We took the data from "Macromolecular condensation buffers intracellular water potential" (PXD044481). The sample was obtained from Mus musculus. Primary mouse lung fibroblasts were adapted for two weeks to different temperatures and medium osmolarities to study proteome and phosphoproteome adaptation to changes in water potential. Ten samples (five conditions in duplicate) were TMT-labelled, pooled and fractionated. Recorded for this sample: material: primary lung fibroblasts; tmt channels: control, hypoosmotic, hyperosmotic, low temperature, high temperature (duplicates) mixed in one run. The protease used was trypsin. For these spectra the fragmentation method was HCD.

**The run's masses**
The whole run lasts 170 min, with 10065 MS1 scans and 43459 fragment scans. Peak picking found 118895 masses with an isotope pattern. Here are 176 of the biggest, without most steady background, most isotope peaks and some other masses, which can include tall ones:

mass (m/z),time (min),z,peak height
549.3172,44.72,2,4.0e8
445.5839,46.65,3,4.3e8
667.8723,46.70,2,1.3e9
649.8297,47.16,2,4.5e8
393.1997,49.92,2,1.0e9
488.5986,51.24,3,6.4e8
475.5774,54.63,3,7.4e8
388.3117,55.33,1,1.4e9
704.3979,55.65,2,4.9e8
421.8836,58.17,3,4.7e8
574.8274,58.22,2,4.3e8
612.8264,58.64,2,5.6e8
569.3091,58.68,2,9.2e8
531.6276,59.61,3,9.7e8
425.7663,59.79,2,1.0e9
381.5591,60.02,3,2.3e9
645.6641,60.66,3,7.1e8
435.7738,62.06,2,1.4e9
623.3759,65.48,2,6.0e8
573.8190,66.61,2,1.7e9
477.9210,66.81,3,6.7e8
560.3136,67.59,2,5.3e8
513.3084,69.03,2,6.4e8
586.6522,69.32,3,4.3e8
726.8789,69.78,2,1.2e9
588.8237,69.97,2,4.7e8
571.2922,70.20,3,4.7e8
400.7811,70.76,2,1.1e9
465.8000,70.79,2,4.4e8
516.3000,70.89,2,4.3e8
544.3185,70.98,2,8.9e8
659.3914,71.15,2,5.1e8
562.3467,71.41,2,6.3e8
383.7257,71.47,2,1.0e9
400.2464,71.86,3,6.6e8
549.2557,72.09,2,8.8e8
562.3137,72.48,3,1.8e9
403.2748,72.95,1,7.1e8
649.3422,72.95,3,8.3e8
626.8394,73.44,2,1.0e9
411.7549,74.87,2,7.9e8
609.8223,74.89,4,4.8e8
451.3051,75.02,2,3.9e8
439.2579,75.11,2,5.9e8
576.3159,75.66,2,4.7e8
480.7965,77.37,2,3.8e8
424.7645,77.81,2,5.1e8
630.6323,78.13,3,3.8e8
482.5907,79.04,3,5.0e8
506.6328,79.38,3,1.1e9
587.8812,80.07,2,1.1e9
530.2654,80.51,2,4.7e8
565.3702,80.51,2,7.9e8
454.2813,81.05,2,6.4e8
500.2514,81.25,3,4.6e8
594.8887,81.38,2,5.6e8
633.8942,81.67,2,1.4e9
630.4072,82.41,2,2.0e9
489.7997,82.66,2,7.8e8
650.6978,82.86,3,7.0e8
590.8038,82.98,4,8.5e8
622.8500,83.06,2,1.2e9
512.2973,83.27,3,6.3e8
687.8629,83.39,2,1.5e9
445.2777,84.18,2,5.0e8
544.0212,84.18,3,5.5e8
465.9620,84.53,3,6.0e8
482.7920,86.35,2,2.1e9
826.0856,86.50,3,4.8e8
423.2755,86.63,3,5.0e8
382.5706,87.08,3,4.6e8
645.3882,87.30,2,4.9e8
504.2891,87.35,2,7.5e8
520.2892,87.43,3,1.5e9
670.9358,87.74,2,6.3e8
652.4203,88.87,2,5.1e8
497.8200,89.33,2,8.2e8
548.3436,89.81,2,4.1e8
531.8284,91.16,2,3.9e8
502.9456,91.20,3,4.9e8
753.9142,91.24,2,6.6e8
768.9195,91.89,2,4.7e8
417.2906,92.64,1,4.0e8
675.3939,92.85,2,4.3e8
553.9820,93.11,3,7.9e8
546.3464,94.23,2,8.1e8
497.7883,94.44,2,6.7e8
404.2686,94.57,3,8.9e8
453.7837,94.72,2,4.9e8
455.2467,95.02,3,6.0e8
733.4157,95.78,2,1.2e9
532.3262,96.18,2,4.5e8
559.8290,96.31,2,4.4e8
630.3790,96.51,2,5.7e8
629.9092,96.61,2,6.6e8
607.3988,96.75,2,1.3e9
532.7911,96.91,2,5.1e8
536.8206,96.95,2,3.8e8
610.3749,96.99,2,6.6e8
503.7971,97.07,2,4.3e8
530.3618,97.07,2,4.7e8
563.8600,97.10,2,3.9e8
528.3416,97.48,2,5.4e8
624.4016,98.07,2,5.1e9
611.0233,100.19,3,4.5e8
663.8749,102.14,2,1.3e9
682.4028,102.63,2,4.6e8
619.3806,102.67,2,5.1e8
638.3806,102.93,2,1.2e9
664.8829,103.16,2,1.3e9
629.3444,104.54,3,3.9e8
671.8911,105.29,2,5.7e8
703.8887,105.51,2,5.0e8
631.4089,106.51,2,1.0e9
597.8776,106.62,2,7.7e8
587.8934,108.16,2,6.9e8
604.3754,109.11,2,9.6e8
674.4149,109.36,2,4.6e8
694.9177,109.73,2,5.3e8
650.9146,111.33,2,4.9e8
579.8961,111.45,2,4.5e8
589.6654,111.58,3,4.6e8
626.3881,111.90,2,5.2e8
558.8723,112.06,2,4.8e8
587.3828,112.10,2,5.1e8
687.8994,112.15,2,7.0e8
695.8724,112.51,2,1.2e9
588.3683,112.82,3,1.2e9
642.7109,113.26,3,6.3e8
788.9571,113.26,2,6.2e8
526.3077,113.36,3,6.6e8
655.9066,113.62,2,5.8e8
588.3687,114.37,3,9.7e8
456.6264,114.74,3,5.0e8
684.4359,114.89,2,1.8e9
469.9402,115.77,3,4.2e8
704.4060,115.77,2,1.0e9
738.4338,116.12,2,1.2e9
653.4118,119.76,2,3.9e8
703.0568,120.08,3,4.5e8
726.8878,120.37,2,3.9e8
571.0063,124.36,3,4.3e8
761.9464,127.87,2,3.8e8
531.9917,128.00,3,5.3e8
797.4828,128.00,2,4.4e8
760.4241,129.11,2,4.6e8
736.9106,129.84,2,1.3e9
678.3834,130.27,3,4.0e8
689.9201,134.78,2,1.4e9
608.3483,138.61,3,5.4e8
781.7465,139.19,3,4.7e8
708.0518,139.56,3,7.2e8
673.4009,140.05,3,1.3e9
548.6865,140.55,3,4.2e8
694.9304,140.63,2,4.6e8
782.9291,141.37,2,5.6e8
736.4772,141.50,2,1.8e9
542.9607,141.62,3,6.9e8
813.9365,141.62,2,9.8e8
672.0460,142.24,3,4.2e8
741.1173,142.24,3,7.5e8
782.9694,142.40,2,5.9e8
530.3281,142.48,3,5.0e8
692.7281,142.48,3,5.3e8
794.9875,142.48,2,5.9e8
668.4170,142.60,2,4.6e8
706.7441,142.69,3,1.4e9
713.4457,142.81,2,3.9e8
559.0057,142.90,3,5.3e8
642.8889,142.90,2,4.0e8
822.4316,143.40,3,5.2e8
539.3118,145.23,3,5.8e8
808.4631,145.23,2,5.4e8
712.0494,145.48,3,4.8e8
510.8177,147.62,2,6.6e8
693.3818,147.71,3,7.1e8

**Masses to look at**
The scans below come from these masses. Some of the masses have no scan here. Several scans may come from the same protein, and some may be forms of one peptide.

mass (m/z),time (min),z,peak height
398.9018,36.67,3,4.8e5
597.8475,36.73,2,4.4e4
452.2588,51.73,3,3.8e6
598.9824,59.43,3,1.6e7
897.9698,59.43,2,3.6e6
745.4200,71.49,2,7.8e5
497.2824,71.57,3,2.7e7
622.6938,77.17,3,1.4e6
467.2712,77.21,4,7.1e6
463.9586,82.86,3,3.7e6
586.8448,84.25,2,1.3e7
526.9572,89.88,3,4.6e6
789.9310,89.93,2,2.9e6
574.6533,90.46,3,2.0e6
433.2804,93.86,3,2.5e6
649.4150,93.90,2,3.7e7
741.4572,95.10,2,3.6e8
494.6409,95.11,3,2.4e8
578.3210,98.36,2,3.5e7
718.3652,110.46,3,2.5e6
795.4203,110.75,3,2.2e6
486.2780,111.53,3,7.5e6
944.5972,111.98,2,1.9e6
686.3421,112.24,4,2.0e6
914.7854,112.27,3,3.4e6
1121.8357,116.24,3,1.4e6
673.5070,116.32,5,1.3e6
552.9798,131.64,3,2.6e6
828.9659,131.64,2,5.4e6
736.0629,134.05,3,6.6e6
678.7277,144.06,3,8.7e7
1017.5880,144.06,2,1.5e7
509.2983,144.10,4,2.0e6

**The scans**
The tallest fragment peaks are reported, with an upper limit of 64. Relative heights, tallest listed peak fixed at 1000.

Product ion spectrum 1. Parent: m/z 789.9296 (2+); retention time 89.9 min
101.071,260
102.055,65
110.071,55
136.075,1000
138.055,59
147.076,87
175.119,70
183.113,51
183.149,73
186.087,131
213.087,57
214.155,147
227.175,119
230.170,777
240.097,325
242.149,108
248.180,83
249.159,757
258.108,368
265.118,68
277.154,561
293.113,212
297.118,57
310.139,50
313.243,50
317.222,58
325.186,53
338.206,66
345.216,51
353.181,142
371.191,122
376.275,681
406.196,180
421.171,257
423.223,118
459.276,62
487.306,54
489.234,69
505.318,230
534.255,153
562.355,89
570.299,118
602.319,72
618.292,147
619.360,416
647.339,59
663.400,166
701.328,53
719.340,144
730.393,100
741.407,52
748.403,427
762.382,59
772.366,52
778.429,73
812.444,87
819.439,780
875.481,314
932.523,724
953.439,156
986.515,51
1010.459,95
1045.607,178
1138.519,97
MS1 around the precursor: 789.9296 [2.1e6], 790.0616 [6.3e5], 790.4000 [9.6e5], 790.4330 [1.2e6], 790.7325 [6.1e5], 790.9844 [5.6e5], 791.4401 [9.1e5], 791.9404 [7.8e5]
Likeliest peptide: LYEQILAENEK[TMT6plex]
Chance of being right: 99%
Not ruled out: -
From: Protein phosphatase 1 regulatory subunit 12A (Ppp1r12a, Q9DBR7)
Peak identities: {"immonium Q": 101.07, "immonium E": 102.06, "immonium Y": 136.08, "internal QI-28": 214.16, "internal IL": 227.18, "cleaved tag": 230.17, "internal EQ-18": 240.10, "internal QI": 242.15, "a2": 249.16, "internal EQ": 258.11, "internal YE-28": 265.12, "b2": 277.15, "internal YE": 293.11, "internal EQI-18": 353.18, "internal EQI": 371.19, "y1": 376.28, "b3": 406.20, "internal YEQ": 421.17, "y2-18": 487.31, "y2": 505.32, "b4": 534.26, "y3": 619.36, "b5": 647.34, "y4-18": 730.39, "y4": 748.40, "y5": 819.44, "y6": 932.52, "y7": 1045.61}

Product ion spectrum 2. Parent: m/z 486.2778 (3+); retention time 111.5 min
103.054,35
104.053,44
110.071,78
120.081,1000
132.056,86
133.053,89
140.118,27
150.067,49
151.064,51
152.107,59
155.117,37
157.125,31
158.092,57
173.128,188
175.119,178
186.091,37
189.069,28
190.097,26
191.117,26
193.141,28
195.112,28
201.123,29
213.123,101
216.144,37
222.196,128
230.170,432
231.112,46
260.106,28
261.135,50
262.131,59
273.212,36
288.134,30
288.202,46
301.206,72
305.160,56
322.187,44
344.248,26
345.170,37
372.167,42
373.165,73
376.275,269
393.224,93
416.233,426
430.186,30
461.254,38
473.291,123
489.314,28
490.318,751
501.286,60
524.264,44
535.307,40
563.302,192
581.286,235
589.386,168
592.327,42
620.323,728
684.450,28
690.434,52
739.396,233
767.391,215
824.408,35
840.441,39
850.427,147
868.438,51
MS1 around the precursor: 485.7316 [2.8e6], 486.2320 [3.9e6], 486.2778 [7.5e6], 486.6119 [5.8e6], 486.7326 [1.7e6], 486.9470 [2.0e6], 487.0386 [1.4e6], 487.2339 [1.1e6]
Likeliest peptide: [TMT6plex]-ADFGFTVNK[TMT6plex]
Chance of being right: 99%
Not ruled out: -
From: Sarcosine dehydrogenase, mitochondrial (Sardh, Q99LB7)
Peak identities: {"immonium F": 120.08, "internal TV-28": 173.13, "internal TV": 201.12, "cleaved tag": 230.17, "a1": 273.21, "b1": 301.21, "y1": 376.28, "b2": 416.23, "y2-17": 473.29, "y2": 490.32, "a3": 535.31, "b3": 563.30, "y3": 589.39, "a4": 592.33, "b4": 620.32, "y4": 690.43, "a5": 739.40, "b5": 767.39, "a6": 840.44, "b6-18": 850.43, "b6": 868.44}

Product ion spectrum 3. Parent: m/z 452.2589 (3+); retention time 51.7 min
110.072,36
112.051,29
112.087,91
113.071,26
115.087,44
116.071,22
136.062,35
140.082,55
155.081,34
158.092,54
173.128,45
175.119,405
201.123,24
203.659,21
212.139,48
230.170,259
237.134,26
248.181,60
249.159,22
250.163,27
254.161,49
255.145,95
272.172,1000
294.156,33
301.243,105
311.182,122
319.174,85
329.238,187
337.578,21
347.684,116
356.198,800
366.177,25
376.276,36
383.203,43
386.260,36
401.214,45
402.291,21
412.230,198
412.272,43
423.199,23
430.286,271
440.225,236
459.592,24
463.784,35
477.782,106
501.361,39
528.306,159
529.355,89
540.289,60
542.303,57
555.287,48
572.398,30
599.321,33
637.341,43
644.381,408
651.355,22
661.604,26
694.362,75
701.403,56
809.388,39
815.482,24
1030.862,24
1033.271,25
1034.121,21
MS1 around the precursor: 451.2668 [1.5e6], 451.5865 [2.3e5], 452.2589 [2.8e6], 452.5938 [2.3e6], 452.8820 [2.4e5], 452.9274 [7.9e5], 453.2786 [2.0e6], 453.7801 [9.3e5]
Likeliest peptide: [TMT6plex]-VTVDGPREPR
Chance of being right: 99%
Not ruled out: -
From: Runt-related transcription factor 2 (Runx2, Q08775) (or a close relative)
Peak identities: {"immonium R-17": 112.09, "internal GP": 155.08, "y1-17": 158.09, "internal TV-28": 173.13, "y1": 175.12, "internal TV": 201.12, "cleaved tag": 230.17, "y2-18": 254.16, "y2-17": 255.15, "y2": 272.17, "a1": 301.24, "internal GPR": 311.18, "y5-17(2+)": 319.17, "b1": 329.24, "y6-17(2+)": 347.68, "y6(2+)": 356.20, "y3-18": 383.20, "y3": 401.21, "a2": 402.29, "b2-18": 412.27, "b2": 430.29, "internal GPRE": 440.23, "b7(2+)": 477.78, "a3": 501.36, "b3": 529.36, "y4-17": 540.29, "b8(2+)": 542.30, "y5-17": 637.34, "b4": 644.38, "y6-17": 694.36, "b5": 701.40, "y7-17": 809.39}

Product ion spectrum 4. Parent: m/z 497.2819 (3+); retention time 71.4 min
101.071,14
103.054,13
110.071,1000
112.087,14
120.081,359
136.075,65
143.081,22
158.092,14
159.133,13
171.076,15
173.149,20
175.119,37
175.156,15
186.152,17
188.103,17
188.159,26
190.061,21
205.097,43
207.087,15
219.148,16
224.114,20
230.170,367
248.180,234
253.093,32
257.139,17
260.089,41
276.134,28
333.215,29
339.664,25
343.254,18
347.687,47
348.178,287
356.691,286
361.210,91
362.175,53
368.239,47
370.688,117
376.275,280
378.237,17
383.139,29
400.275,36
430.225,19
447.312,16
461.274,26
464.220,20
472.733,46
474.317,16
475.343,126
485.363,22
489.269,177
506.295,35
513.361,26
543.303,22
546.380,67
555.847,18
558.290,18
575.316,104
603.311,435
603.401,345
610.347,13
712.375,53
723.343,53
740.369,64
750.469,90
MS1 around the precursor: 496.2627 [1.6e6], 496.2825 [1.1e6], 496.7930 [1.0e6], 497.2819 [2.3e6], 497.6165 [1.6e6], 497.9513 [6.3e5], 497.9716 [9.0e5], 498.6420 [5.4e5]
Likeliest peptide: [TMT6plex]-MQNHFGAVK[TMT6plex]
Chance of being right: 99%
Not ruled out: -
From: Nuclear pore complex protein Nup54 (Nup54, Q8BTS4)
Peak identities: {"immonium Q": 101.07, "immonium H": 110.07, "immonium F": 120.08, "internal FG": 205.10, "cleaved tag": 230.17, "internal FGA": 276.13, "a1": 333.22, "b1": 361.21, "b4-17(2+)": 362.18, "b4(2+)": 370.69, "y1": 376.28, "a2": 461.27, "b6-17(2+)": 464.22, "b6(2+)": 472.73, "y2": 475.34, "b2": 489.27, "y3": 546.38, "a3": 575.32, "b3": 603.31, "y4": 603.40, "a4": 712.38, "b4-17": 723.34, "b4": 740.37, "y5": 750.47}

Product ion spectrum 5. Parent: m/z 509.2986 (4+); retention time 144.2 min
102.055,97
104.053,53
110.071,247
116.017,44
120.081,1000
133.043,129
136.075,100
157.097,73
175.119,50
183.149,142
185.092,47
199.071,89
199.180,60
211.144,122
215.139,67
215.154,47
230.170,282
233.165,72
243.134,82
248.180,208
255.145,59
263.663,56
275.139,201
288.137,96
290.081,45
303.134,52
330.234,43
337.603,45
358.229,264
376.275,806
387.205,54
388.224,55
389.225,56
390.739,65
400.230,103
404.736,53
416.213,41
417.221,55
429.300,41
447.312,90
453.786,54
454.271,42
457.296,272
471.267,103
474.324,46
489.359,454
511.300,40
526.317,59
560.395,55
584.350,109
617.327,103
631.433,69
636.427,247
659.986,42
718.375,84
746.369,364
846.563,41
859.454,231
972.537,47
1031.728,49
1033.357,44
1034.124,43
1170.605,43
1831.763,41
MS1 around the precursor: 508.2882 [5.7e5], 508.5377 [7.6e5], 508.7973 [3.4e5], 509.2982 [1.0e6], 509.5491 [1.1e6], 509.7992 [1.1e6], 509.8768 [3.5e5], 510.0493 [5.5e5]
Likeliest peptide: [TMT6plex]-QVC[Carbamidomethyl]EIIESPLFLK[TMT6plex]
Chance of being right: 99%
Not ruled out: -
From: COP9 signalosome complex subunit 6 (Cops6, O88545)
Peak identities: {"immonium E": 102.06, "immonium F": 120.08, "immonium C(cam)": 133.04, "internal SP-28": 157.10, "internal PL-28": 183.15, "internal SP": 185.09, "internal PL": 211.14, "internal EI-28": 215.14, "cleaved tag": 230.17, "internal EI": 243.13, "internal C[Carbamidomethyl]E": 290.08, "a1": 330.23, "b1": 358.23, "y1": 376.28, "a2": 429.30, "b2": 457.30, "y2": 489.36, "b3": 617.33, "y3": 636.43, "a4": 718.38, "b4": 746.37, "y5": 846.56, "b5": 859.45, "b6": 972.54, "b8-18": 1170.61}

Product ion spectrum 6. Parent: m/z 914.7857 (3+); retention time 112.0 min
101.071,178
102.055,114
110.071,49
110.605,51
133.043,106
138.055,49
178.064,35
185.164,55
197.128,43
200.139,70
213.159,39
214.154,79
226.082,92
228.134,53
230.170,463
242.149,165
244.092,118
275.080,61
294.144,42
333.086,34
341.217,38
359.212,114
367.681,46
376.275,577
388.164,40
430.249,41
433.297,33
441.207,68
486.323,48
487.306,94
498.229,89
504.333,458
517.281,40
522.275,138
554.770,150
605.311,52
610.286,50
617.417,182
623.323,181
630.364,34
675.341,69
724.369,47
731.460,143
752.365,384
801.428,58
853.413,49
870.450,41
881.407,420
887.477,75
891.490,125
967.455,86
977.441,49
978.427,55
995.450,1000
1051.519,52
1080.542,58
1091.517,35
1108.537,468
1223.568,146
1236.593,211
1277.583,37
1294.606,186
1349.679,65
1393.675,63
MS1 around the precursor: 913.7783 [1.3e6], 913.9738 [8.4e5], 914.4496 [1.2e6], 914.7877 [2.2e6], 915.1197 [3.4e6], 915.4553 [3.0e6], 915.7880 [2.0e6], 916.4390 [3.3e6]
Likeliest peptide: [TMT6plex]-EYTEENIQLVADGC[Carbamidomethyl]C[Carbamidomethyl]NLQK[TMT6plex]
Chance of being right: 99%
Not ruled out: -
From: Monofunctional C1-tetrahydrofolate synthase, mitochondrial (Mthfd1l, Q3V3R1)
Peak identities: {"immonium Q": 101.07, "immonium E": 102.06, "immonium C(cam)": 133.04, "internal LV-28": 185.16, "internal NI-28": 200.14, "internal LV": 213.16, "internal IQ-28": 214.15, "internal EN-18": 226.08, "internal NI": 228.13, "cleaved tag": 230.17, "internal IQ": 242.15, "internal EN": 244.09, "internal C[Carbamidomethyl]N": 275.08, "internal DGC[Carbamidomethyl]": 333.09, "internal QLV": 341.22, "b1": 359.21, "y1": 376.28, "internal C[Carbamidomethyl]NL": 388.16, "y2-18": 486.32, "y2-17": 487.31, "y2": 504.33, "b2": 522.28, "y7(2+)": 554.77, "b3-18": 605.31, "y3": 617.42, "b3": 623.32, "a4": 724.37, "y4": 731.46, "b4": 752.37, "a5": 853.41, "b5": 881.41, "y5": 891.49, "a6": 967.46, "b6-18": 977.44, "b6-17": 978.43, "b6": 995.45, "y6": 1051.52, "a7": 1080.54, "b7-17": 1091.52, "b7": 1108.54, "y8": 1223.57, "b8": 1236.59, "y9-17": 1277.58, "y9": 1294.61, "b9": 1349.68, "y10": 1393.68}

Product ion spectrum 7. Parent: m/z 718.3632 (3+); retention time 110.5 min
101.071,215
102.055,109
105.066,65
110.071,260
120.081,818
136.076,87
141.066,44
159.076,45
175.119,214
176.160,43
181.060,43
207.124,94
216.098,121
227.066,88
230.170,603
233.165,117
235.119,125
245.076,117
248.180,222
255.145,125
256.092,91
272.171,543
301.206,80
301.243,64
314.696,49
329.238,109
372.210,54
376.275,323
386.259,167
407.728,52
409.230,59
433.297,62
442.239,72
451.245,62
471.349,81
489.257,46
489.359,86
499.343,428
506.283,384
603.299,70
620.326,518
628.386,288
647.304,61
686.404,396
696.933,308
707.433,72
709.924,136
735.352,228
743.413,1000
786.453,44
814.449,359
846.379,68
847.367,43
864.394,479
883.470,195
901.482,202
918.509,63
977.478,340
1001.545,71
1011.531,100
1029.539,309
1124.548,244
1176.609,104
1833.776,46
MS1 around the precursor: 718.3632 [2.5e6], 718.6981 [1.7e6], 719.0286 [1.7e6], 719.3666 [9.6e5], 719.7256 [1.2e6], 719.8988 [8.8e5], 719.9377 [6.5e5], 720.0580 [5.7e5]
Likeliest peptide: [TMT6plex]-VGIEDASQFIEDNPHPR
Chance of being right: 99%
Not ruled out: -
From: WD repeat-containing protein 35 (Wdr35, Q8BND3)
Peak identities: {"immonium Q": 101.07, "immonium E": 102.06, "immonium H": 110.07, "immonium F": 120.08, "internal AS-18": 141.07, "internal AS": 159.08, "y1": 175.12, "internal PH-28": 207.12, "internal SQ": 216.10, "internal ED-18": 227.07, "cleaved tag": 230.17, "internal PH": 235.12, "internal ED": 245.08, "y2-17": 255.15, "y2": 272.17, "a1": 301.24, "b1": 329.24, "b2": 386.26, "y3": 409.23, "a3": 471.35, "y4-17": 489.26, "b3": 499.34, "y4": 506.28, "y5-17": 603.30, "y5": 620.33, "b4": 628.39, "y6": 735.35, "b5": 743.41, "a6": 786.45, "b6": 814.45, "y7-18": 846.38, "y7-17": 847.37, "y7": 864.39, "b7-18": 883.47, "b7": 901.48, "y8": 977.48, "a8": 1001.55, "b8-18": 1011.53, "b8": 1029.54, "y9": 1124.55, "b9": 1176.61}

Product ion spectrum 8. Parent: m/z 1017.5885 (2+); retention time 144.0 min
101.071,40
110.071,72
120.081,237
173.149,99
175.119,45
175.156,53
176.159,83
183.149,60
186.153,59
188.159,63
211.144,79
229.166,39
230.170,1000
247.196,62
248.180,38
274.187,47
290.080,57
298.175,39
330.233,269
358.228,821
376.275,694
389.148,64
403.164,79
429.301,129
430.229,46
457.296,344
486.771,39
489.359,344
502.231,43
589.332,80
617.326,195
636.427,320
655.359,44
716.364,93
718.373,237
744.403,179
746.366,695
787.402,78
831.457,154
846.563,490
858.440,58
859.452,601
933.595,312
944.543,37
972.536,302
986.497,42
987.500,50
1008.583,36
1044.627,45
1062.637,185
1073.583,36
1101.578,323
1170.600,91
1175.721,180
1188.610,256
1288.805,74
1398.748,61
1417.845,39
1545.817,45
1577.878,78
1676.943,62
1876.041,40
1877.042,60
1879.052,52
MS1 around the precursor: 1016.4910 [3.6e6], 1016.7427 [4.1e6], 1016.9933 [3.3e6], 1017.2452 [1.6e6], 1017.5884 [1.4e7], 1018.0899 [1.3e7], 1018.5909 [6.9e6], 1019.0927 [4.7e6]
Same neutral mass as scan 5, in a different charge state and at about the same time. Recurring here: scan 5's b3, b4, b5, b6, y1, y2, y3 and y5.
Likeliest peptide: [TMT6plex]-QVC[Carbamidomethyl]EIIESPLFLK[TMT6plex]
Chance of being right: 99%
Not ruled out: -
From: COP9 signalosome complex subunit 6 (Cops6, O88545)
Peak identities: {"immonium Q": 101.07, "immonium F": 120.08, "internal PL-28": 183.15, "internal PL": 211.14, "cleaved tag": 230.17, "internal C[Carbamidomethyl]E": 290.08, "internal SPL": 298.18, "a1": 330.23, "b1": 358.23, "y1": 376.28, "internal VC[Carbamidomethyl]E": 389.15, "internal C[Carbamidomethyl]EI": 403.16, "a2": 429.30, "b2": 457.30, "y2": 489.36, "internal VC[Carbamidomethyl]EI": 502.23, "a3": 589.33, "b3": 617.33, "y3": 636.43, "a4": 718.37, "b4": 746.37, "a5": 831.46, "y5": 846.56, "b5": 859.45, "y6": 933.60, "a6": 944.54, "b6": 972.54, "p-18(2+)": 1008.58, "y7-18": 1044.63, "y7": 1062.64, "a7": 1073.58, "b7": 1101.58, "b8-18": 1170.60, "y8": 1175.72, "b8": 1188.61, "y9": 1288.81, "b10": 1398.75, "y10": 1417.85, "b11": 1545.82, "y11": 1577.88, "y12": 1676.94}

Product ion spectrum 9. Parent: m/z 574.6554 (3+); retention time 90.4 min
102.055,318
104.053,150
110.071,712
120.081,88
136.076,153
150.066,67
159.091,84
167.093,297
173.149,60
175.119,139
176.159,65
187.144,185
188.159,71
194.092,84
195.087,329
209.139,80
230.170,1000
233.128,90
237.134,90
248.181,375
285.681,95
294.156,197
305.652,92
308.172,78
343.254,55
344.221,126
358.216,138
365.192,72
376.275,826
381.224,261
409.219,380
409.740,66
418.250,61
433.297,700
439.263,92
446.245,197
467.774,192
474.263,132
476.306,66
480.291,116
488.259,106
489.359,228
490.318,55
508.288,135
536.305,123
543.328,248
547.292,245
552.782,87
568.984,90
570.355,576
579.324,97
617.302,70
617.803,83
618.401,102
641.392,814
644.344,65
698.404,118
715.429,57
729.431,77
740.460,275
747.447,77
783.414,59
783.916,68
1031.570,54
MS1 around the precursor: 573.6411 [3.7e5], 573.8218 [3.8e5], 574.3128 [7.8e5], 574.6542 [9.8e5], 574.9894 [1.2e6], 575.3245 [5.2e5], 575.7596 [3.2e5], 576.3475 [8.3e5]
Likeliest peptide: [TMT6plex]-RISEMEEELK[TMT6plex]
Chance of being right: 99%
Not ruled out: -
From: Protein phosphatase 1 regulatory subunit 12A (Ppp1r12a, Q9DBR7)
Peak identities: {"immonium E": 102.06, "immonium M": 104.05, "cleaved tag": 230.17, "b4(2+)": 358.22, "y1": 376.28, "b6(2+)": 488.26, "y2": 489.36, "b7(2+)": 552.78, "p-17(3+)": 568.98, "b8(2+)": 617.30, "b8(2+) isotope": 617.80, "y3": 618.40, "b4-17": 698.40, "b4": 715.43, "y4-18": 729.43, "y4": 747.45}

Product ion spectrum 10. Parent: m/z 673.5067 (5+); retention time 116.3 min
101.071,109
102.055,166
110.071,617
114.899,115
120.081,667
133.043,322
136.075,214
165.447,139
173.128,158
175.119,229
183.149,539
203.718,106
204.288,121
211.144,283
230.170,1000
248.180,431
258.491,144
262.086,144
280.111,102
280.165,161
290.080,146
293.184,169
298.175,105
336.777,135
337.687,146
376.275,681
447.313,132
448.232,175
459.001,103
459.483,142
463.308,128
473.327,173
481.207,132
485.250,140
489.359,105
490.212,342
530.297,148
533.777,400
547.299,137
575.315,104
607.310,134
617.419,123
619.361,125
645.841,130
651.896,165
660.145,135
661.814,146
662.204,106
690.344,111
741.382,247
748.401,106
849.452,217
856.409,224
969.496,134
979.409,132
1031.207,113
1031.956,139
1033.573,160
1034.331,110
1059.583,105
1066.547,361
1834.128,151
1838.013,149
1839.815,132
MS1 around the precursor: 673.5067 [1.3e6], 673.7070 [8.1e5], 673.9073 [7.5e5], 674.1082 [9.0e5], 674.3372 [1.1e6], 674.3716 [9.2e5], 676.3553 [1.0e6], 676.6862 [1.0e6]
Likeliest peptide: C[Carbamidomethyl]EDC[Carbamidomethyl]GK[TMT6plex]PLSIEADDNGC[Carbamidomethyl]FPLDGHVLC[Carbamidomethyl]R
Chance of being right: 90%
Not ruled out: -
From: Zyxin (Zyx, Q62523)
Peak identities: {"immonium E": 102.06, "immonium H": 110.07, "immonium F": 120.08, "a1": 133.04, "y1": 175.12, "cleaved tag": 230.17, "a2": 262.09, "internal PLS-18": 280.17, "b2": 290.08, "internal PLS": 298.18, "y3": 448.23, "b6-18(2+)": 481.21, "y8(2+)": 485.25, "b6(2+)": 490.21, "y9(2+)": 533.78, "y4": 547.30, "internal C[Carbamidomethyl]GK[TMT6plex]": 575.32, "y10(2+)": 607.31, "internal DC[Carbamidomethyl]GK[TMT6plex]": 690.34, "y6": 741.38, "y7": 856.41, "y8": 969.50, "b6": 979.41, "y9": 1066.55}

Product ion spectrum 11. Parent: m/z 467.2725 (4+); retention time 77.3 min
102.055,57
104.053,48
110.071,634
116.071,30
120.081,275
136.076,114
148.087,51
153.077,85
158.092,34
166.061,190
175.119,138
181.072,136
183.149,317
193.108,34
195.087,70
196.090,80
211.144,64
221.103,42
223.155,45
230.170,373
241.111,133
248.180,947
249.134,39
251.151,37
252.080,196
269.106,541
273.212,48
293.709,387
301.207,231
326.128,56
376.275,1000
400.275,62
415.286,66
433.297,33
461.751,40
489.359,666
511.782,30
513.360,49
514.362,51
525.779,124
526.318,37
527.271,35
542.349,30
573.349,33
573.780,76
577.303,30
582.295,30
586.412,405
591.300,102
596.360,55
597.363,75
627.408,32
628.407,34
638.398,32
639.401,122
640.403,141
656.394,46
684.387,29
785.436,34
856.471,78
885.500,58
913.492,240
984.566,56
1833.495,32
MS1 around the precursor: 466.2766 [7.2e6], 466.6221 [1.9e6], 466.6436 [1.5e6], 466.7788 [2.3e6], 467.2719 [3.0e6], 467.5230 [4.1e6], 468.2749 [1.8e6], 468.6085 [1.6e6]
Likeliest peptide: [TMT6plex]-MHGGGPSVTAGVPLK[TMT6plex]
Chance of being right: 90%
Not ruled out: -
From: Monofunctional C1-tetrahydrofolate synthase, mitochondrial (Mthfd1l, Q3V3R1)
Peak identities: {"immonium M": 104.05, "immonium H": 110.07, "cleaved tag": 230.17, "y3(2+)": 293.71, "y1": 376.28, "y2": 489.36, "b9(2+)": 527.27, "b11-18(2+)": 582.30, "y3": 586.41, "b11(2+)": 591.30, "y12(2+)": 656.39}

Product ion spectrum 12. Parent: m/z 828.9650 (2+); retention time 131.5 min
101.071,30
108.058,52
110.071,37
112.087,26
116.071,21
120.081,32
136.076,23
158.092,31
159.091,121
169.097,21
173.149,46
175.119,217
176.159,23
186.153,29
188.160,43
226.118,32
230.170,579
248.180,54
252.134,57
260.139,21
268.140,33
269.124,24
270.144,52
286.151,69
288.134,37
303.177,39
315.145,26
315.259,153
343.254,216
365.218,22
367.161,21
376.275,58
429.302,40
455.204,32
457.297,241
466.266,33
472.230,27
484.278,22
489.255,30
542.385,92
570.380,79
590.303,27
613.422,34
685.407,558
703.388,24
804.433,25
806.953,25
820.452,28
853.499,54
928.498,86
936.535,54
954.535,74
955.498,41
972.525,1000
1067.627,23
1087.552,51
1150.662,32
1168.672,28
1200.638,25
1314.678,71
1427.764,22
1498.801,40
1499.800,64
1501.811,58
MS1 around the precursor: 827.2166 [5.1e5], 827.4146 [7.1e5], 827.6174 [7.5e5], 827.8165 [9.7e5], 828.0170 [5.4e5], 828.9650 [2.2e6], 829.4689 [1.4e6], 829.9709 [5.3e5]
Likeliest peptide: [TMT6plex]-LNIDPATITWQR
Chance of being right: 99%
Not ruled out: -
From: Monofunctional C1-tetrahydrofolate synthase, mitochondrial (Mthfd1l, Q3V3R1)
Peak identities: {"immonium Q": 101.07, "immonium R-17": 112.09, "y1-17": 158.09, "immonium W": 159.09, "internal PA": 169.10, "y1": 175.12, "cleaved tag": 230.17, "internal PAT-18": 252.13, "internal TW-28": 260.14, "internal PAT": 270.14, "y2-17": 286.15, "internal TW": 288.13, "y2": 303.18, "internal WQ": 315.15, "a1": 315.26, "b1": 343.25, "a2": 429.30, "b2": 457.30, "y3-17": 472.23, "internal PATIT": 484.28, "y3": 489.26, "a3": 542.39, "b3": 570.38, "y4": 590.30, "b4": 685.41, "y5": 703.39, "y6": 804.43, "p-17(2+)": 820.45, "b6": 853.50, "b7-18": 936.54, "y8-17": 955.50, "y8": 972.53, "b8": 1067.63, "y9": 1087.55, "b9-18": 1150.66, "b9": 1168.67, "y10": 1200.64, "y11": 1314.68}

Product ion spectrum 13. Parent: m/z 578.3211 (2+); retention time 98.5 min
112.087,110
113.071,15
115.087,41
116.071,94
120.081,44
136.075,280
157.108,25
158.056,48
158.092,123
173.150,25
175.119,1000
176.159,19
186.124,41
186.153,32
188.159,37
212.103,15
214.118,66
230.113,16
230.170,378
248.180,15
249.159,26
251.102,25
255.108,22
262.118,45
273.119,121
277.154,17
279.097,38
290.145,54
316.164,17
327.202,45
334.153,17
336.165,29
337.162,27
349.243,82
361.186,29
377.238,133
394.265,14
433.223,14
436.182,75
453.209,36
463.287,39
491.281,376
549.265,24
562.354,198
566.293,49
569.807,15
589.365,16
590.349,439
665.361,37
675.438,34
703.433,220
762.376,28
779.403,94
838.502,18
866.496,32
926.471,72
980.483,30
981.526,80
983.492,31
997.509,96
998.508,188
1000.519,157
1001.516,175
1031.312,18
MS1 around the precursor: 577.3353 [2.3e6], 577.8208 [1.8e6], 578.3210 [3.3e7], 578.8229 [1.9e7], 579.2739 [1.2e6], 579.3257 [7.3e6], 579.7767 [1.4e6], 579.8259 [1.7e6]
Likeliest peptide: [TMT6plex]-FNVLYDR
Chance of being right: 99%
Not ruled out: -
From: COP9 signalosome complex subunit 6 (Cops6, O88545)
Peak identities: {"immonium R-17": 112.09, "immonium F": 120.08, "immonium Y": 136.08, "y1-18": 157.11, "y1-17": 158.09, "y1": 175.12, "internal NV-28": 186.12, "internal NV": 214.12, "cleaved tag": 230.17, "internal LY-28": 249.16, "internal YD-28": 251.10, "y2-17": 273.12, "internal LY": 277.15, "internal YD": 279.10, "y2": 290.15, "internal NVL": 327.20, "a1": 349.24, "b1": 377.24, "y3-17": 436.18, "y3": 453.21, "a2": 463.29, "b2": 491.28, "y4-17": 549.27, "a3": 562.35, "y4": 566.29, "p-17(2+)": 569.81, "b3": 590.35, "y5": 665.36, "a4": 675.44, "b4": 703.43, "y6-17": 762.38, "y6": 779.40, "a5": 838.50, "b5": 866.50, "b6": 981.53}

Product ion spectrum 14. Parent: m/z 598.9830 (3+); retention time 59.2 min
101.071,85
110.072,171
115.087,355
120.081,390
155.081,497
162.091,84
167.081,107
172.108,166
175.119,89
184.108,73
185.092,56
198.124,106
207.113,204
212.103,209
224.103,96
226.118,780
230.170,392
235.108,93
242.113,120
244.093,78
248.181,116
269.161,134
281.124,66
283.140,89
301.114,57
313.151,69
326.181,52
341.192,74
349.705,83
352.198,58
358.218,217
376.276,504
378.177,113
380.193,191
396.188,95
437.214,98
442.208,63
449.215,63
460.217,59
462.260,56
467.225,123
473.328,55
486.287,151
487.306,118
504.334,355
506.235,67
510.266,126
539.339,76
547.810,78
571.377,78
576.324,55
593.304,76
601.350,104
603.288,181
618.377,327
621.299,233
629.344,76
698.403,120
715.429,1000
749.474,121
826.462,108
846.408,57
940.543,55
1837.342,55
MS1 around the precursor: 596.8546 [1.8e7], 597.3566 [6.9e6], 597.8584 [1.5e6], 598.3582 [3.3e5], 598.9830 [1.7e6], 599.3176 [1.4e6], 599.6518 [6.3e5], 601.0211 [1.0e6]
Likeliest peptide: FSPGAPSGPGPQPNQK[TMT6plex]
Chance of being right: 99%
Not ruled out: -
From: Zyxin (Zyx, Q62523)
Peak identities: {"immonium Q": 101.07, "immonium F": 120.08, "a2": 207.11, "internal GPG": 212.10, "internal SPG-18": 224.10, "internal PGA": 226.12, "cleaved tag": 230.17, "b2": 235.11, "internal SPG": 242.11, "internal GPQ": 283.14, "internal SPGA": 313.15, "y4-17(2+)": 349.71, "y4(2+)": 358.22, "y1": 376.28, "internal PGPQ": 380.19, "internal PSGPG": 396.19, "internal PQPN": 437.21, "b5-18": 442.21, "b5": 460.22, "y6-17(2+)": 462.26, "internal PGAPSG": 467.23, "y2-17": 487.31, "y2": 504.33, "y8(2+)": 547.81, "y9(2+)": 576.32, "p-17(3+)": 593.30, "y3-17": 601.35, "y3": 618.38, "y4-17": 698.40, "y4": 715.43, "y5-17": 826.46, "y6": 940.54}

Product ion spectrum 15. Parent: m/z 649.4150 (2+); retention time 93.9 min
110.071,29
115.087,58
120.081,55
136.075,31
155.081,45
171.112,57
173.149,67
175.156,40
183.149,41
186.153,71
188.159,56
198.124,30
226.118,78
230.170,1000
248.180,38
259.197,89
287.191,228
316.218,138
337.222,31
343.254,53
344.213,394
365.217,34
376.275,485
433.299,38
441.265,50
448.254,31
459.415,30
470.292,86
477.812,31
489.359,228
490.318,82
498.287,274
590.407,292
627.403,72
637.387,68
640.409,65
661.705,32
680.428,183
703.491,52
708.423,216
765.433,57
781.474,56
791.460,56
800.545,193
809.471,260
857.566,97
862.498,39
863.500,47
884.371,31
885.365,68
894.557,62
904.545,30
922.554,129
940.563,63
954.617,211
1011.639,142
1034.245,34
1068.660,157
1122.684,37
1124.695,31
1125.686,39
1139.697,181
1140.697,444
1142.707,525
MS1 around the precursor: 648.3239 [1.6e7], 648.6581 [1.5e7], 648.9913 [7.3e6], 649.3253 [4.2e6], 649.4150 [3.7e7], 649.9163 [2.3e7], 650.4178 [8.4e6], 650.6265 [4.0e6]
Likeliest peptide: [TMT6plex]-GGPGPLTLK[TMT6plex]
Chance of being right: 99%
Not ruled out: -
From: Zyxin (Zyx, Q62523)
Peak identities: {"internal GP": 155.08, "cleaved tag": 230.17, "a1": 259.20, "b1": 287.19, "a2": 316.22, "b2": 344.21, "internal PGPL": 365.22, "y1": 376.28, "b3": 441.27, "a4": 470.29, "y7(2+)": 477.81, "y2": 489.36, "b4": 498.29, "y3": 590.41, "p-18(2+)": 640.41, "a6": 680.43, "y4": 703.49, "b6": 708.42, "a7": 781.47, "b7-18": 791.46, "y5": 800.55, "b7": 809.47, "y6": 857.57, "a8": 894.56, "b8-18": 904.55, "b8": 922.55, "y7": 954.62, "y8": 1011.64}

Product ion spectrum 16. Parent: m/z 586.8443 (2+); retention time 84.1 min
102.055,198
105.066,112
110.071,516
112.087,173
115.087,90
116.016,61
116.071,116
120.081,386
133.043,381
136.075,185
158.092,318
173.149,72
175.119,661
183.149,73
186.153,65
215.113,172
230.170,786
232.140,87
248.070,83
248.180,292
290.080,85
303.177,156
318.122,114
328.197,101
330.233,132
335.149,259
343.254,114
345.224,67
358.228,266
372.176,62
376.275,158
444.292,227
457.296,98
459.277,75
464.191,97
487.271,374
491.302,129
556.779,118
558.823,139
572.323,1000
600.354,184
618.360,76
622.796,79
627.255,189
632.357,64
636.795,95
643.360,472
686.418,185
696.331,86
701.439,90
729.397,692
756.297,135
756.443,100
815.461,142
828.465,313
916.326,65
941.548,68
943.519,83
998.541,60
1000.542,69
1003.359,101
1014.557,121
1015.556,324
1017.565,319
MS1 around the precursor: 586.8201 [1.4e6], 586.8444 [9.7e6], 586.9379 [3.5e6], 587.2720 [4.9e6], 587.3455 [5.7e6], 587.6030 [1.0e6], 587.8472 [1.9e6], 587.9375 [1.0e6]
Likeliest peptide: [TMT6plex]-QELEVLGR
Chance of being right: 99%
Not ruled out: -
From: BH3-interacting domain death agonist (Bid, P70444)
Peak identities: {"immonium E": 102.06, "immonium R-17": 112.09, "y1-17": 158.09, "y1": 175.12, "y2-17": 215.11, "cleaved tag": 230.17, "y2": 232.14, "y3-17": 328.20, "a1": 330.23, "y3": 345.22, "b1": 358.23, "internal ELE": 372.18, "y4": 444.29, "a2": 459.28, "b2": 487.27, "b3": 600.35, "y6": 686.42, "b4": 729.40, "y7": 815.46, "b5": 828.47, "b6": 941.55}

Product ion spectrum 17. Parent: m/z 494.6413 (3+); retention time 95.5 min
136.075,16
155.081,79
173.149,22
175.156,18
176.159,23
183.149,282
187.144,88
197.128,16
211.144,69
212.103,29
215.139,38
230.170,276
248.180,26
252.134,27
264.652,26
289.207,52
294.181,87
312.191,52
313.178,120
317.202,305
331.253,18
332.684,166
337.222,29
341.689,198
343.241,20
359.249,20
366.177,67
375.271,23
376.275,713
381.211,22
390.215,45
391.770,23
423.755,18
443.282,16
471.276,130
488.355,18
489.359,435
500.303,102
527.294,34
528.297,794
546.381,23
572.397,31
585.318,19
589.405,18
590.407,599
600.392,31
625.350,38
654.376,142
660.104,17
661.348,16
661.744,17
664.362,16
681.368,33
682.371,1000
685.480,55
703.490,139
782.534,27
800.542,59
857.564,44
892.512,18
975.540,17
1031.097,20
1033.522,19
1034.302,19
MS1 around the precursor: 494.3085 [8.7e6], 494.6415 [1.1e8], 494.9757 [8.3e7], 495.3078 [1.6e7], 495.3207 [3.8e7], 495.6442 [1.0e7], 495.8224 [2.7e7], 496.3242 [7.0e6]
Relative to scan 15, the neutral mass is about 184.09 Da heavier. Shared peaks include scan 15's y1, y2, y3, y4, y5 and y6. Shifted by that mass: scan 15's b1 to 471.28 (b3 here), b2 to 528.30 (b4 here), b3 to 625.35 (b5 here), b4 to 682.37 (b6 here), b6 to 892.51 (b8 here).
Likeliest peptide: [TMT6plex]-SPGGPGPLTLK[TMT6plex]
Chance of being right: 99%
Not ruled out: -
From: Zyxin (Zyx, Q62523)
Peak identities: {"internal PG": 155.08, "internal PL-28": 183.15, "internal LT-28": 187.14, "internal LT-18": 197.13, "internal PL": 211.14, "internal PGG": 212.10, "internal LT": 215.14, "cleaved tag": 230.17, "internal PGP": 252.13, "a1": 289.21, "internal PLT-18": 294.18, "internal PLT": 312.19, "b1": 317.20, "y4-18(2+)": 343.24, "y1-17": 359.25, "internal PGGPG": 366.18, "y1": 376.28, "y5-18(2+)": 391.77, "a3": 443.28, "b3": 471.28, "y2": 489.36, "a4": 500.30, "b4": 528.30, "y3-18": 572.40, "y3": 590.41, "b5": 625.35, "a6": 654.38, "b6-18": 664.36, "b6": 682.37, "y4-18": 685.48, "y4": 703.49, "y5-18": 782.53, "y5": 800.54, "y6": 857.56, "b8": 892.51, "b9-18": 975.54}

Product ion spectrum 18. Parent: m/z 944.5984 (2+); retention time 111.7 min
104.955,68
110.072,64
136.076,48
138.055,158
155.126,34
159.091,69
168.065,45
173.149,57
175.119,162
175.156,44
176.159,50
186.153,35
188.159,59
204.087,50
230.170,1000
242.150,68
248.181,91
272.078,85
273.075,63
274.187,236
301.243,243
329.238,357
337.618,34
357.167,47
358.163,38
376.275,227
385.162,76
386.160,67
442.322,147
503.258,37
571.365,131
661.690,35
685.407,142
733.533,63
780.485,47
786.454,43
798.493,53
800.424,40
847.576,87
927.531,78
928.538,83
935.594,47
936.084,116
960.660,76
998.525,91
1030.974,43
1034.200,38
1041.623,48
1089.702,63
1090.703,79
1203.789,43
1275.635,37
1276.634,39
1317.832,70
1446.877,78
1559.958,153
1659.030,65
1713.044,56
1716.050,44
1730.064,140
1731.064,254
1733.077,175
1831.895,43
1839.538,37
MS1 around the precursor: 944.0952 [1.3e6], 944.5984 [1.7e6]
Likeliest peptide: [TMT6plex]-VLENIELNK[TMT6plex]K[TMT6plex] via the M+1 peak
Chance of being right: 99%
Not ruled out: -
From: Eukaryotic translation initiation factor 3 subunit L (Eif3l, Q8QZY1)
Peak identities: {"cleaved tag": 230.17, "a1": 301.24, "b1": 329.24, "y1": 376.28, "b2": 442.32, "b3": 571.37, "b4": 685.41, "y2": 733.53, "b5-18": 780.49, "b5": 798.49, "y3": 847.58, "b6": 927.53, "b6 isotope": 928.54, "y4": 960.66, "y5": 1089.70, "y5 isotope": 1090.70}

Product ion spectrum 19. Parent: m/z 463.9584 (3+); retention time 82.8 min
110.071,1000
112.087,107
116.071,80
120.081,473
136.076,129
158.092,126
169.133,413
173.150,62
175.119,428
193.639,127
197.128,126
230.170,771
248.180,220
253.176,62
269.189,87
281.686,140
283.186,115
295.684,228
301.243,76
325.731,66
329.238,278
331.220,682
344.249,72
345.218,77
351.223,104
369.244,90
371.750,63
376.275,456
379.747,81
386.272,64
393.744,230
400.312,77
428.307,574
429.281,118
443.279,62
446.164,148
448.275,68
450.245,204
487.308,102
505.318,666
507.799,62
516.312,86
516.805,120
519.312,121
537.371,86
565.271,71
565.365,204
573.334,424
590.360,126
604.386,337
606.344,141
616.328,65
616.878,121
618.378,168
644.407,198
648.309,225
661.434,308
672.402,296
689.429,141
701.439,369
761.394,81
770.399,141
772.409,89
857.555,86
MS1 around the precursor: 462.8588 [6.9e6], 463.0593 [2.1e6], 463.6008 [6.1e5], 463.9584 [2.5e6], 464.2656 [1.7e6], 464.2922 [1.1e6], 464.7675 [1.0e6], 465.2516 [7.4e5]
Likeliest peptide: [TMT6plex]-RFGVPVEK[TMT6plex]
Chance of being right: 99%
Not ruled out: -
From: DNA topoisomerase I, mitochondrial (Top1mt, Q8R4U6)
Peak identities: {"immonium R-17": 112.09, "immonium F": 120.08, "b1(2+)": 193.64, "cleaved tag": 230.17, "b3(2+)": 295.68, "b4(2+)": 345.22, "y4(2+)": 351.22, "y1": 376.28, "b1": 386.27, "b5(2+)": 393.74, "b6(2+)": 443.28, "y2-18": 487.31, "y2": 505.32, "b7(2+)": 507.80, "b2-17": 516.31, "b3-17": 573.33, "b3": 590.36, "y3": 604.39, "a4": 661.43, "b4-17": 672.40, "b4": 689.43, "y4": 701.44}

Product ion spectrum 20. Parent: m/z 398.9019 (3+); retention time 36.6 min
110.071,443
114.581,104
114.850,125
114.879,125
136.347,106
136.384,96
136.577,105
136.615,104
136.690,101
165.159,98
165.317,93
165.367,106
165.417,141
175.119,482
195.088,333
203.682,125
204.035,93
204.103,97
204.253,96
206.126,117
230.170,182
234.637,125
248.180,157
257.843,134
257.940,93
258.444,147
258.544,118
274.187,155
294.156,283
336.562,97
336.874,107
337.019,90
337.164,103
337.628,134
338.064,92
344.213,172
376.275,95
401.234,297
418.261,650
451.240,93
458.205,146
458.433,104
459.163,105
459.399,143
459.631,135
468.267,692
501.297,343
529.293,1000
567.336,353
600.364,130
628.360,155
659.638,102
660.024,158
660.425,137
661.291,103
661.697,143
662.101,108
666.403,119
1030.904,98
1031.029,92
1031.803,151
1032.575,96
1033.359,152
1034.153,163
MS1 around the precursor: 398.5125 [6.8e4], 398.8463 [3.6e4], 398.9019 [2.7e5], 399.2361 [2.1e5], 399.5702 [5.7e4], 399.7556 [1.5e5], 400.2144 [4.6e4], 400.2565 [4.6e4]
Likeliest peptide: [TMT6plex]-NGQVVGHVR
Chance of being right: 99%
Not ruled out: -
From: Sarcosine dehydrogenase, mitochondrial (Sardh, Q99LB7)
Peak identities: {"immonium H": 110.07, "y1": 175.12, "internal GH": 195.09, "y3(2+)": 206.13, "cleaved tag": 230.17, "y4(2+)": 234.64, "y2": 274.19, "internal VGH": 294.16, "b1": 344.21, "b2": 401.23, "y4-17": 451.24, "y4": 468.27, "a3": 501.30, "b3": 529.29, "y5": 567.34, "a4": 600.36, "b4": 628.36, "y6": 666.40}

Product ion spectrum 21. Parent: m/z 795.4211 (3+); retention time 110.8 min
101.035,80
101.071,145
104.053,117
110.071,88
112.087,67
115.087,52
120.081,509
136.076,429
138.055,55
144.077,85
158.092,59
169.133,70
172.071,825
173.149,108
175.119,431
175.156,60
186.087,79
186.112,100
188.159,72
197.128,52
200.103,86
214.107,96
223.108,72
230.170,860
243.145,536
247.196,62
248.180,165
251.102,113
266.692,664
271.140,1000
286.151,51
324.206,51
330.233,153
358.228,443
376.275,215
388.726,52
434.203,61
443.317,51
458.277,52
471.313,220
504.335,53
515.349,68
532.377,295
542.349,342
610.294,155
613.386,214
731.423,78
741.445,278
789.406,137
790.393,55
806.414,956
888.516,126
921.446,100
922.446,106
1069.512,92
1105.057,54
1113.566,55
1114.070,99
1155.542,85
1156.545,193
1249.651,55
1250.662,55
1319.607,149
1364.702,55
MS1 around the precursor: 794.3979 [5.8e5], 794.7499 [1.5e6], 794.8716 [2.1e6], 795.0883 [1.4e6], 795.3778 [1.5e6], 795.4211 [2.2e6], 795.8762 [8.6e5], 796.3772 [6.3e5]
Likeliest peptide: [TMT6plex]-QLAAQFMN[Deamidated]GSLSEEDK[TMT6plex]R via the M+1 peak
Chance of being right: 50%
Not ruled out: [TMT6plex]-QLAAQFMNGSLSEEDK[TMT6plex]R via the M+2 peak [40%]
From: BH3-interacting domain death agonist (Bid, P70444)
Peak identities for the leading candidate: {"immonium Q": 101.07, "immonium M": 104.05, "immonium R-17": 112.09, "immonium F": 120.08, "y1-17": 158.09, "y1": 175.12, "cleaved tag": 230.17, "y2(2+)": 266.69, "internal AAQ": 271.14, "y3(2+)": 324.21, "a1": 330.23, "b1": 358.23, "y4(2+)": 388.73, "a2": 443.32, "b2": 471.31, "y2-17": 515.35, "y2": 532.38, "b3": 542.35, "b4": 613.39, "b5": 741.45, "p-17(3+)": 789.41, "b6": 888.52, "y14(2+)": 921.45, "b16(2+)": 1105.06, "y9": 1249.65, "y9 isotope": 1250.66}

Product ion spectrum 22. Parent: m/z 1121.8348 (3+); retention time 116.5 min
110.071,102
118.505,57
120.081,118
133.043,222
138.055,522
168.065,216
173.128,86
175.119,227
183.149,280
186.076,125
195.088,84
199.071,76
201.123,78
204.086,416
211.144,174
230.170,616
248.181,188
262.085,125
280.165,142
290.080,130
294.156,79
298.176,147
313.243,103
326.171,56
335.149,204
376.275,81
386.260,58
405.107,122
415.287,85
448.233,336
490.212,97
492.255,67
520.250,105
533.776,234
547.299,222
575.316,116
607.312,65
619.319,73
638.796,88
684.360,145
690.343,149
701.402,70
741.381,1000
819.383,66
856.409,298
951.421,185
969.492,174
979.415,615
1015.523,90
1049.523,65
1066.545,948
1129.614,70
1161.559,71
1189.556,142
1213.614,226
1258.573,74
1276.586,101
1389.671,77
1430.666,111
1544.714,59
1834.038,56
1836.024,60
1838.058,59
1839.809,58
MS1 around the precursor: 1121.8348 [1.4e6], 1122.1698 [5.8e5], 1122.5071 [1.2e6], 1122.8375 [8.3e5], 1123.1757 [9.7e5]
The same neutral mass as scan 10, at another charge and at about the same time. Recurring here: scan 10's y3, y4, y6, y7, y8, y9, y9(2+) and y10(2+).
Likeliest peptide: C[Carbamidomethyl]EDC[Carbamidomethyl]GK[TMT6plex]PLSIEADDNGC[Carbamidomethyl]FPLDGHVLC[Carbamidomethyl]R
Chance of being right: 99%
Not ruled out: -
From: Zyxin (Zyx, Q62523)
Peak identities: {"immonium H": 110.07, "immonium F": 120.08, "a1": 133.04, "internal LS-28": 173.13, "y1": 175.12, "internal PL-28": 183.15, "internal GH": 195.09, "internal LS": 201.12, "internal PL": 211.14, "cleaved tag": 230.17, "a2": 262.09, "internal PLS-18": 280.17, "b2": 290.08, "internal GHV": 294.16, "internal PLS": 298.18, "internal PLD": 326.17, "y2": 335.15, "b3": 405.11, "internal GK[TMT6plex]": 415.29, "y3": 448.23, "b6(2+)": 490.21, "internal PLDGH": 520.25, "y9(2+)": 533.78, "y4": 547.30, "internal C[Carbamidomethyl]GK[TMT6plex]": 575.32, "y10(2+)": 607.31, "internal PLDGHV": 619.32, "b9(2+)": 638.80, "y5": 684.36, "internal DC[Carbamidomethyl]GK[TMT6plex]": 690.34, "y6": 741.38, "y7": 856.41, "a6": 951.42, "y8": 969.49, "b6": 979.42, "y9-17": 1049.52, "y9": 1066.55, "a8": 1161.56, "b8": 1189.56, "y10": 1213.61, "b9-18": 1258.57, "b9": 1276.59, "b10": 1389.67, "y12": 1430.67, "y13": 1544.71}

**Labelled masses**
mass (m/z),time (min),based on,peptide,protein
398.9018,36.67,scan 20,[TMT6plex]-NGQVVGHVR,Sardh
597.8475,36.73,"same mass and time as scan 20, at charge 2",[TMT6plex]-NGQVVGHVR,Sardh
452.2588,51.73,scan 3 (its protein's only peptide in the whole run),[TMT6plex]-VTVDGPREPR,Runx2 (or a close relative) (rests on one peptide)
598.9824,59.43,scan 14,FSPGAPSGPGPQPNQK[TMT6plex],Zyx
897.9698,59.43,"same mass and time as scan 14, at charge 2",FSPGAPSGPGPQPNQK[TMT6plex],Zyx
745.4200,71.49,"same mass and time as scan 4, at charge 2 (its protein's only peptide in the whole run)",[TMT6plex]-MQNHFGAVK[TMT6plex],Nup54 (rests on one peptide)
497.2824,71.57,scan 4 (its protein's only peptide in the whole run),[TMT6plex]-MQNHFGAVK[TMT6plex],Nup54 (rests on one peptide)
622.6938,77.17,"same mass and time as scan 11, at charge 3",[TMT6plex]-MHGGGPSVTAGVPLK[TMT6plex],Mthfd1l
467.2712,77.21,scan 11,[TMT6plex]-MHGGGPSVTAGVPLK[TMT6plex],Mthfd1l
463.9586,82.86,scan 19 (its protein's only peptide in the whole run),[TMT6plex]-RFGVPVEK[TMT6plex],Top1mt (rests on one peptide)
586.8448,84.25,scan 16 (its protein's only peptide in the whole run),[TMT6plex]-QELEVLGR,Bid (rests on one peptide)
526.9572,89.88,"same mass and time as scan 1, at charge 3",LYEQILAENEK[TMT6plex],Ppp1r12a
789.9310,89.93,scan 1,LYEQILAENEK[TMT6plex],Ppp1r12a
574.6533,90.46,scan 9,[TMT6plex]-RISEMEEELK[TMT6plex],Ppp1r12a
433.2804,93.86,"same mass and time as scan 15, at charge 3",[TMT6plex]-GGPGPLTLK[TMT6plex],Zyx
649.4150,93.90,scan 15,[TMT6plex]-GGPGPLTLK[TMT6plex],Zyx
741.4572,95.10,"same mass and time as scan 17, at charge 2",[TMT6plex]-SPGGPGPLTLK[TMT6plex],Zyx
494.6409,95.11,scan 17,[TMT6plex]-SPGGPGPLTLK[TMT6plex],Zyx
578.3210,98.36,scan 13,[TMT6plex]-FNVLYDR,Cops6
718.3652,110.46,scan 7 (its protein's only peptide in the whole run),[TMT6plex]-VGIEDASQFIEDNPHPR,Wdr35 (rests on one peptide)
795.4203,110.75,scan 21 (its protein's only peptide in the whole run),[TMT6plex]-QLAAQFMN[Deamidated]GSLSEEDK[TMT6plex]R via the M+1 peak (uncertain),Bid (rests on one peptide)
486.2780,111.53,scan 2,[TMT6plex]-ADFGFTVNK[TMT6plex],Sardh
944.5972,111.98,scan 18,[TMT6plex]-VLENIELNK[TMT6plex]K[TMT6plex] via the M+1 peak,Eif3l
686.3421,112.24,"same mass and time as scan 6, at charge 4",[TMT6plex]-EYTEENIQLVADGC[Carbamidomethyl]C[Carbamidomethyl]NLQK[TMT6plex],Mthfd1l
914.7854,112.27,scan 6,[TMT6plex]-EYTEENIQLVADGC[Carbamidomethyl]C[Carbamidomethyl]NLQK[TMT6plex],Mthfd1l
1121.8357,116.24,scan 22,C[Carbamidomethyl]EDC[Carbamidomethyl]GK[TMT6plex]PLSIEADDNGC[Carbamidomethyl]FPLDGHVLC[Carbamidomethyl]R,Zyx
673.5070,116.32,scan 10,C[Carbamidomethyl]EDC[Carbamidomethyl]GK[TMT6plex]PLSIEADDNGC[Carbamidomethyl]FPLDGHVLC[Carbamidomethyl]R,Zyx
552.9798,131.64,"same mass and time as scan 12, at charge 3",[TMT6plex]-LNIDPATITWQR,Mthfd1l
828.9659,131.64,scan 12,[TMT6plex]-LNIDPATITWQR,Mthfd1l
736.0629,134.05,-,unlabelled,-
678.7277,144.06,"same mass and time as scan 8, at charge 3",[TMT6plex]-QVC[Carbamidomethyl]EIIESPLFLK[TMT6plex],Cops6
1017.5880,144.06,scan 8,[TMT6plex]-QVC[Carbamidomethyl]EIIESPLFLK[TMT6plex],Cops6
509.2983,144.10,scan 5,[TMT6plex]-QVC[Carbamidomethyl]EIIESPLFLK[TMT6plex],Cops6

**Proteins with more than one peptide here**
- Scans 1 and 9: 2 peptides of Protein phosphatase 1 regulatory subunit 12A (Ppp1r12a, Q9DBR7). These scans cover residues 934-944 and 992-1001 of its 1029 residues.
- Scans 2 and 20: 2 peptides of Sarcosine dehydrogenase, mitochondrial (Sardh, Q99LB7). These scans cover residues 846-854 and 856-864 of its 919 residues.
- Scans 5, 8 and 13: 2 peptides of COP9 signalosome complex subunit 6 (Cops6, O88545). These scans cover residues 138-150 and 306-312 of its 324 residues.
- Scans 6, 11 and 12: 3 peptides of Monofunctional C1-tetrahydrofolate synthase, mitochondrial (Mthfd1l, Q3V3R1). These scans cover residues 563-574, 748-762 and 764-782 of its 977 residues.
- Scans 10, 14, 15, 17 and 22: 4 peptides of Zyxin (Zyx, Q62523). These scans cover residues 271-286, 336-346 and 529-555 of its 564 residues.
- Scans 16 and 21: 2 peptides of BH3-interacting domain death agonist (Bid, P70444). These scans cover residues 33-40 and 108-124 of its 195 residues.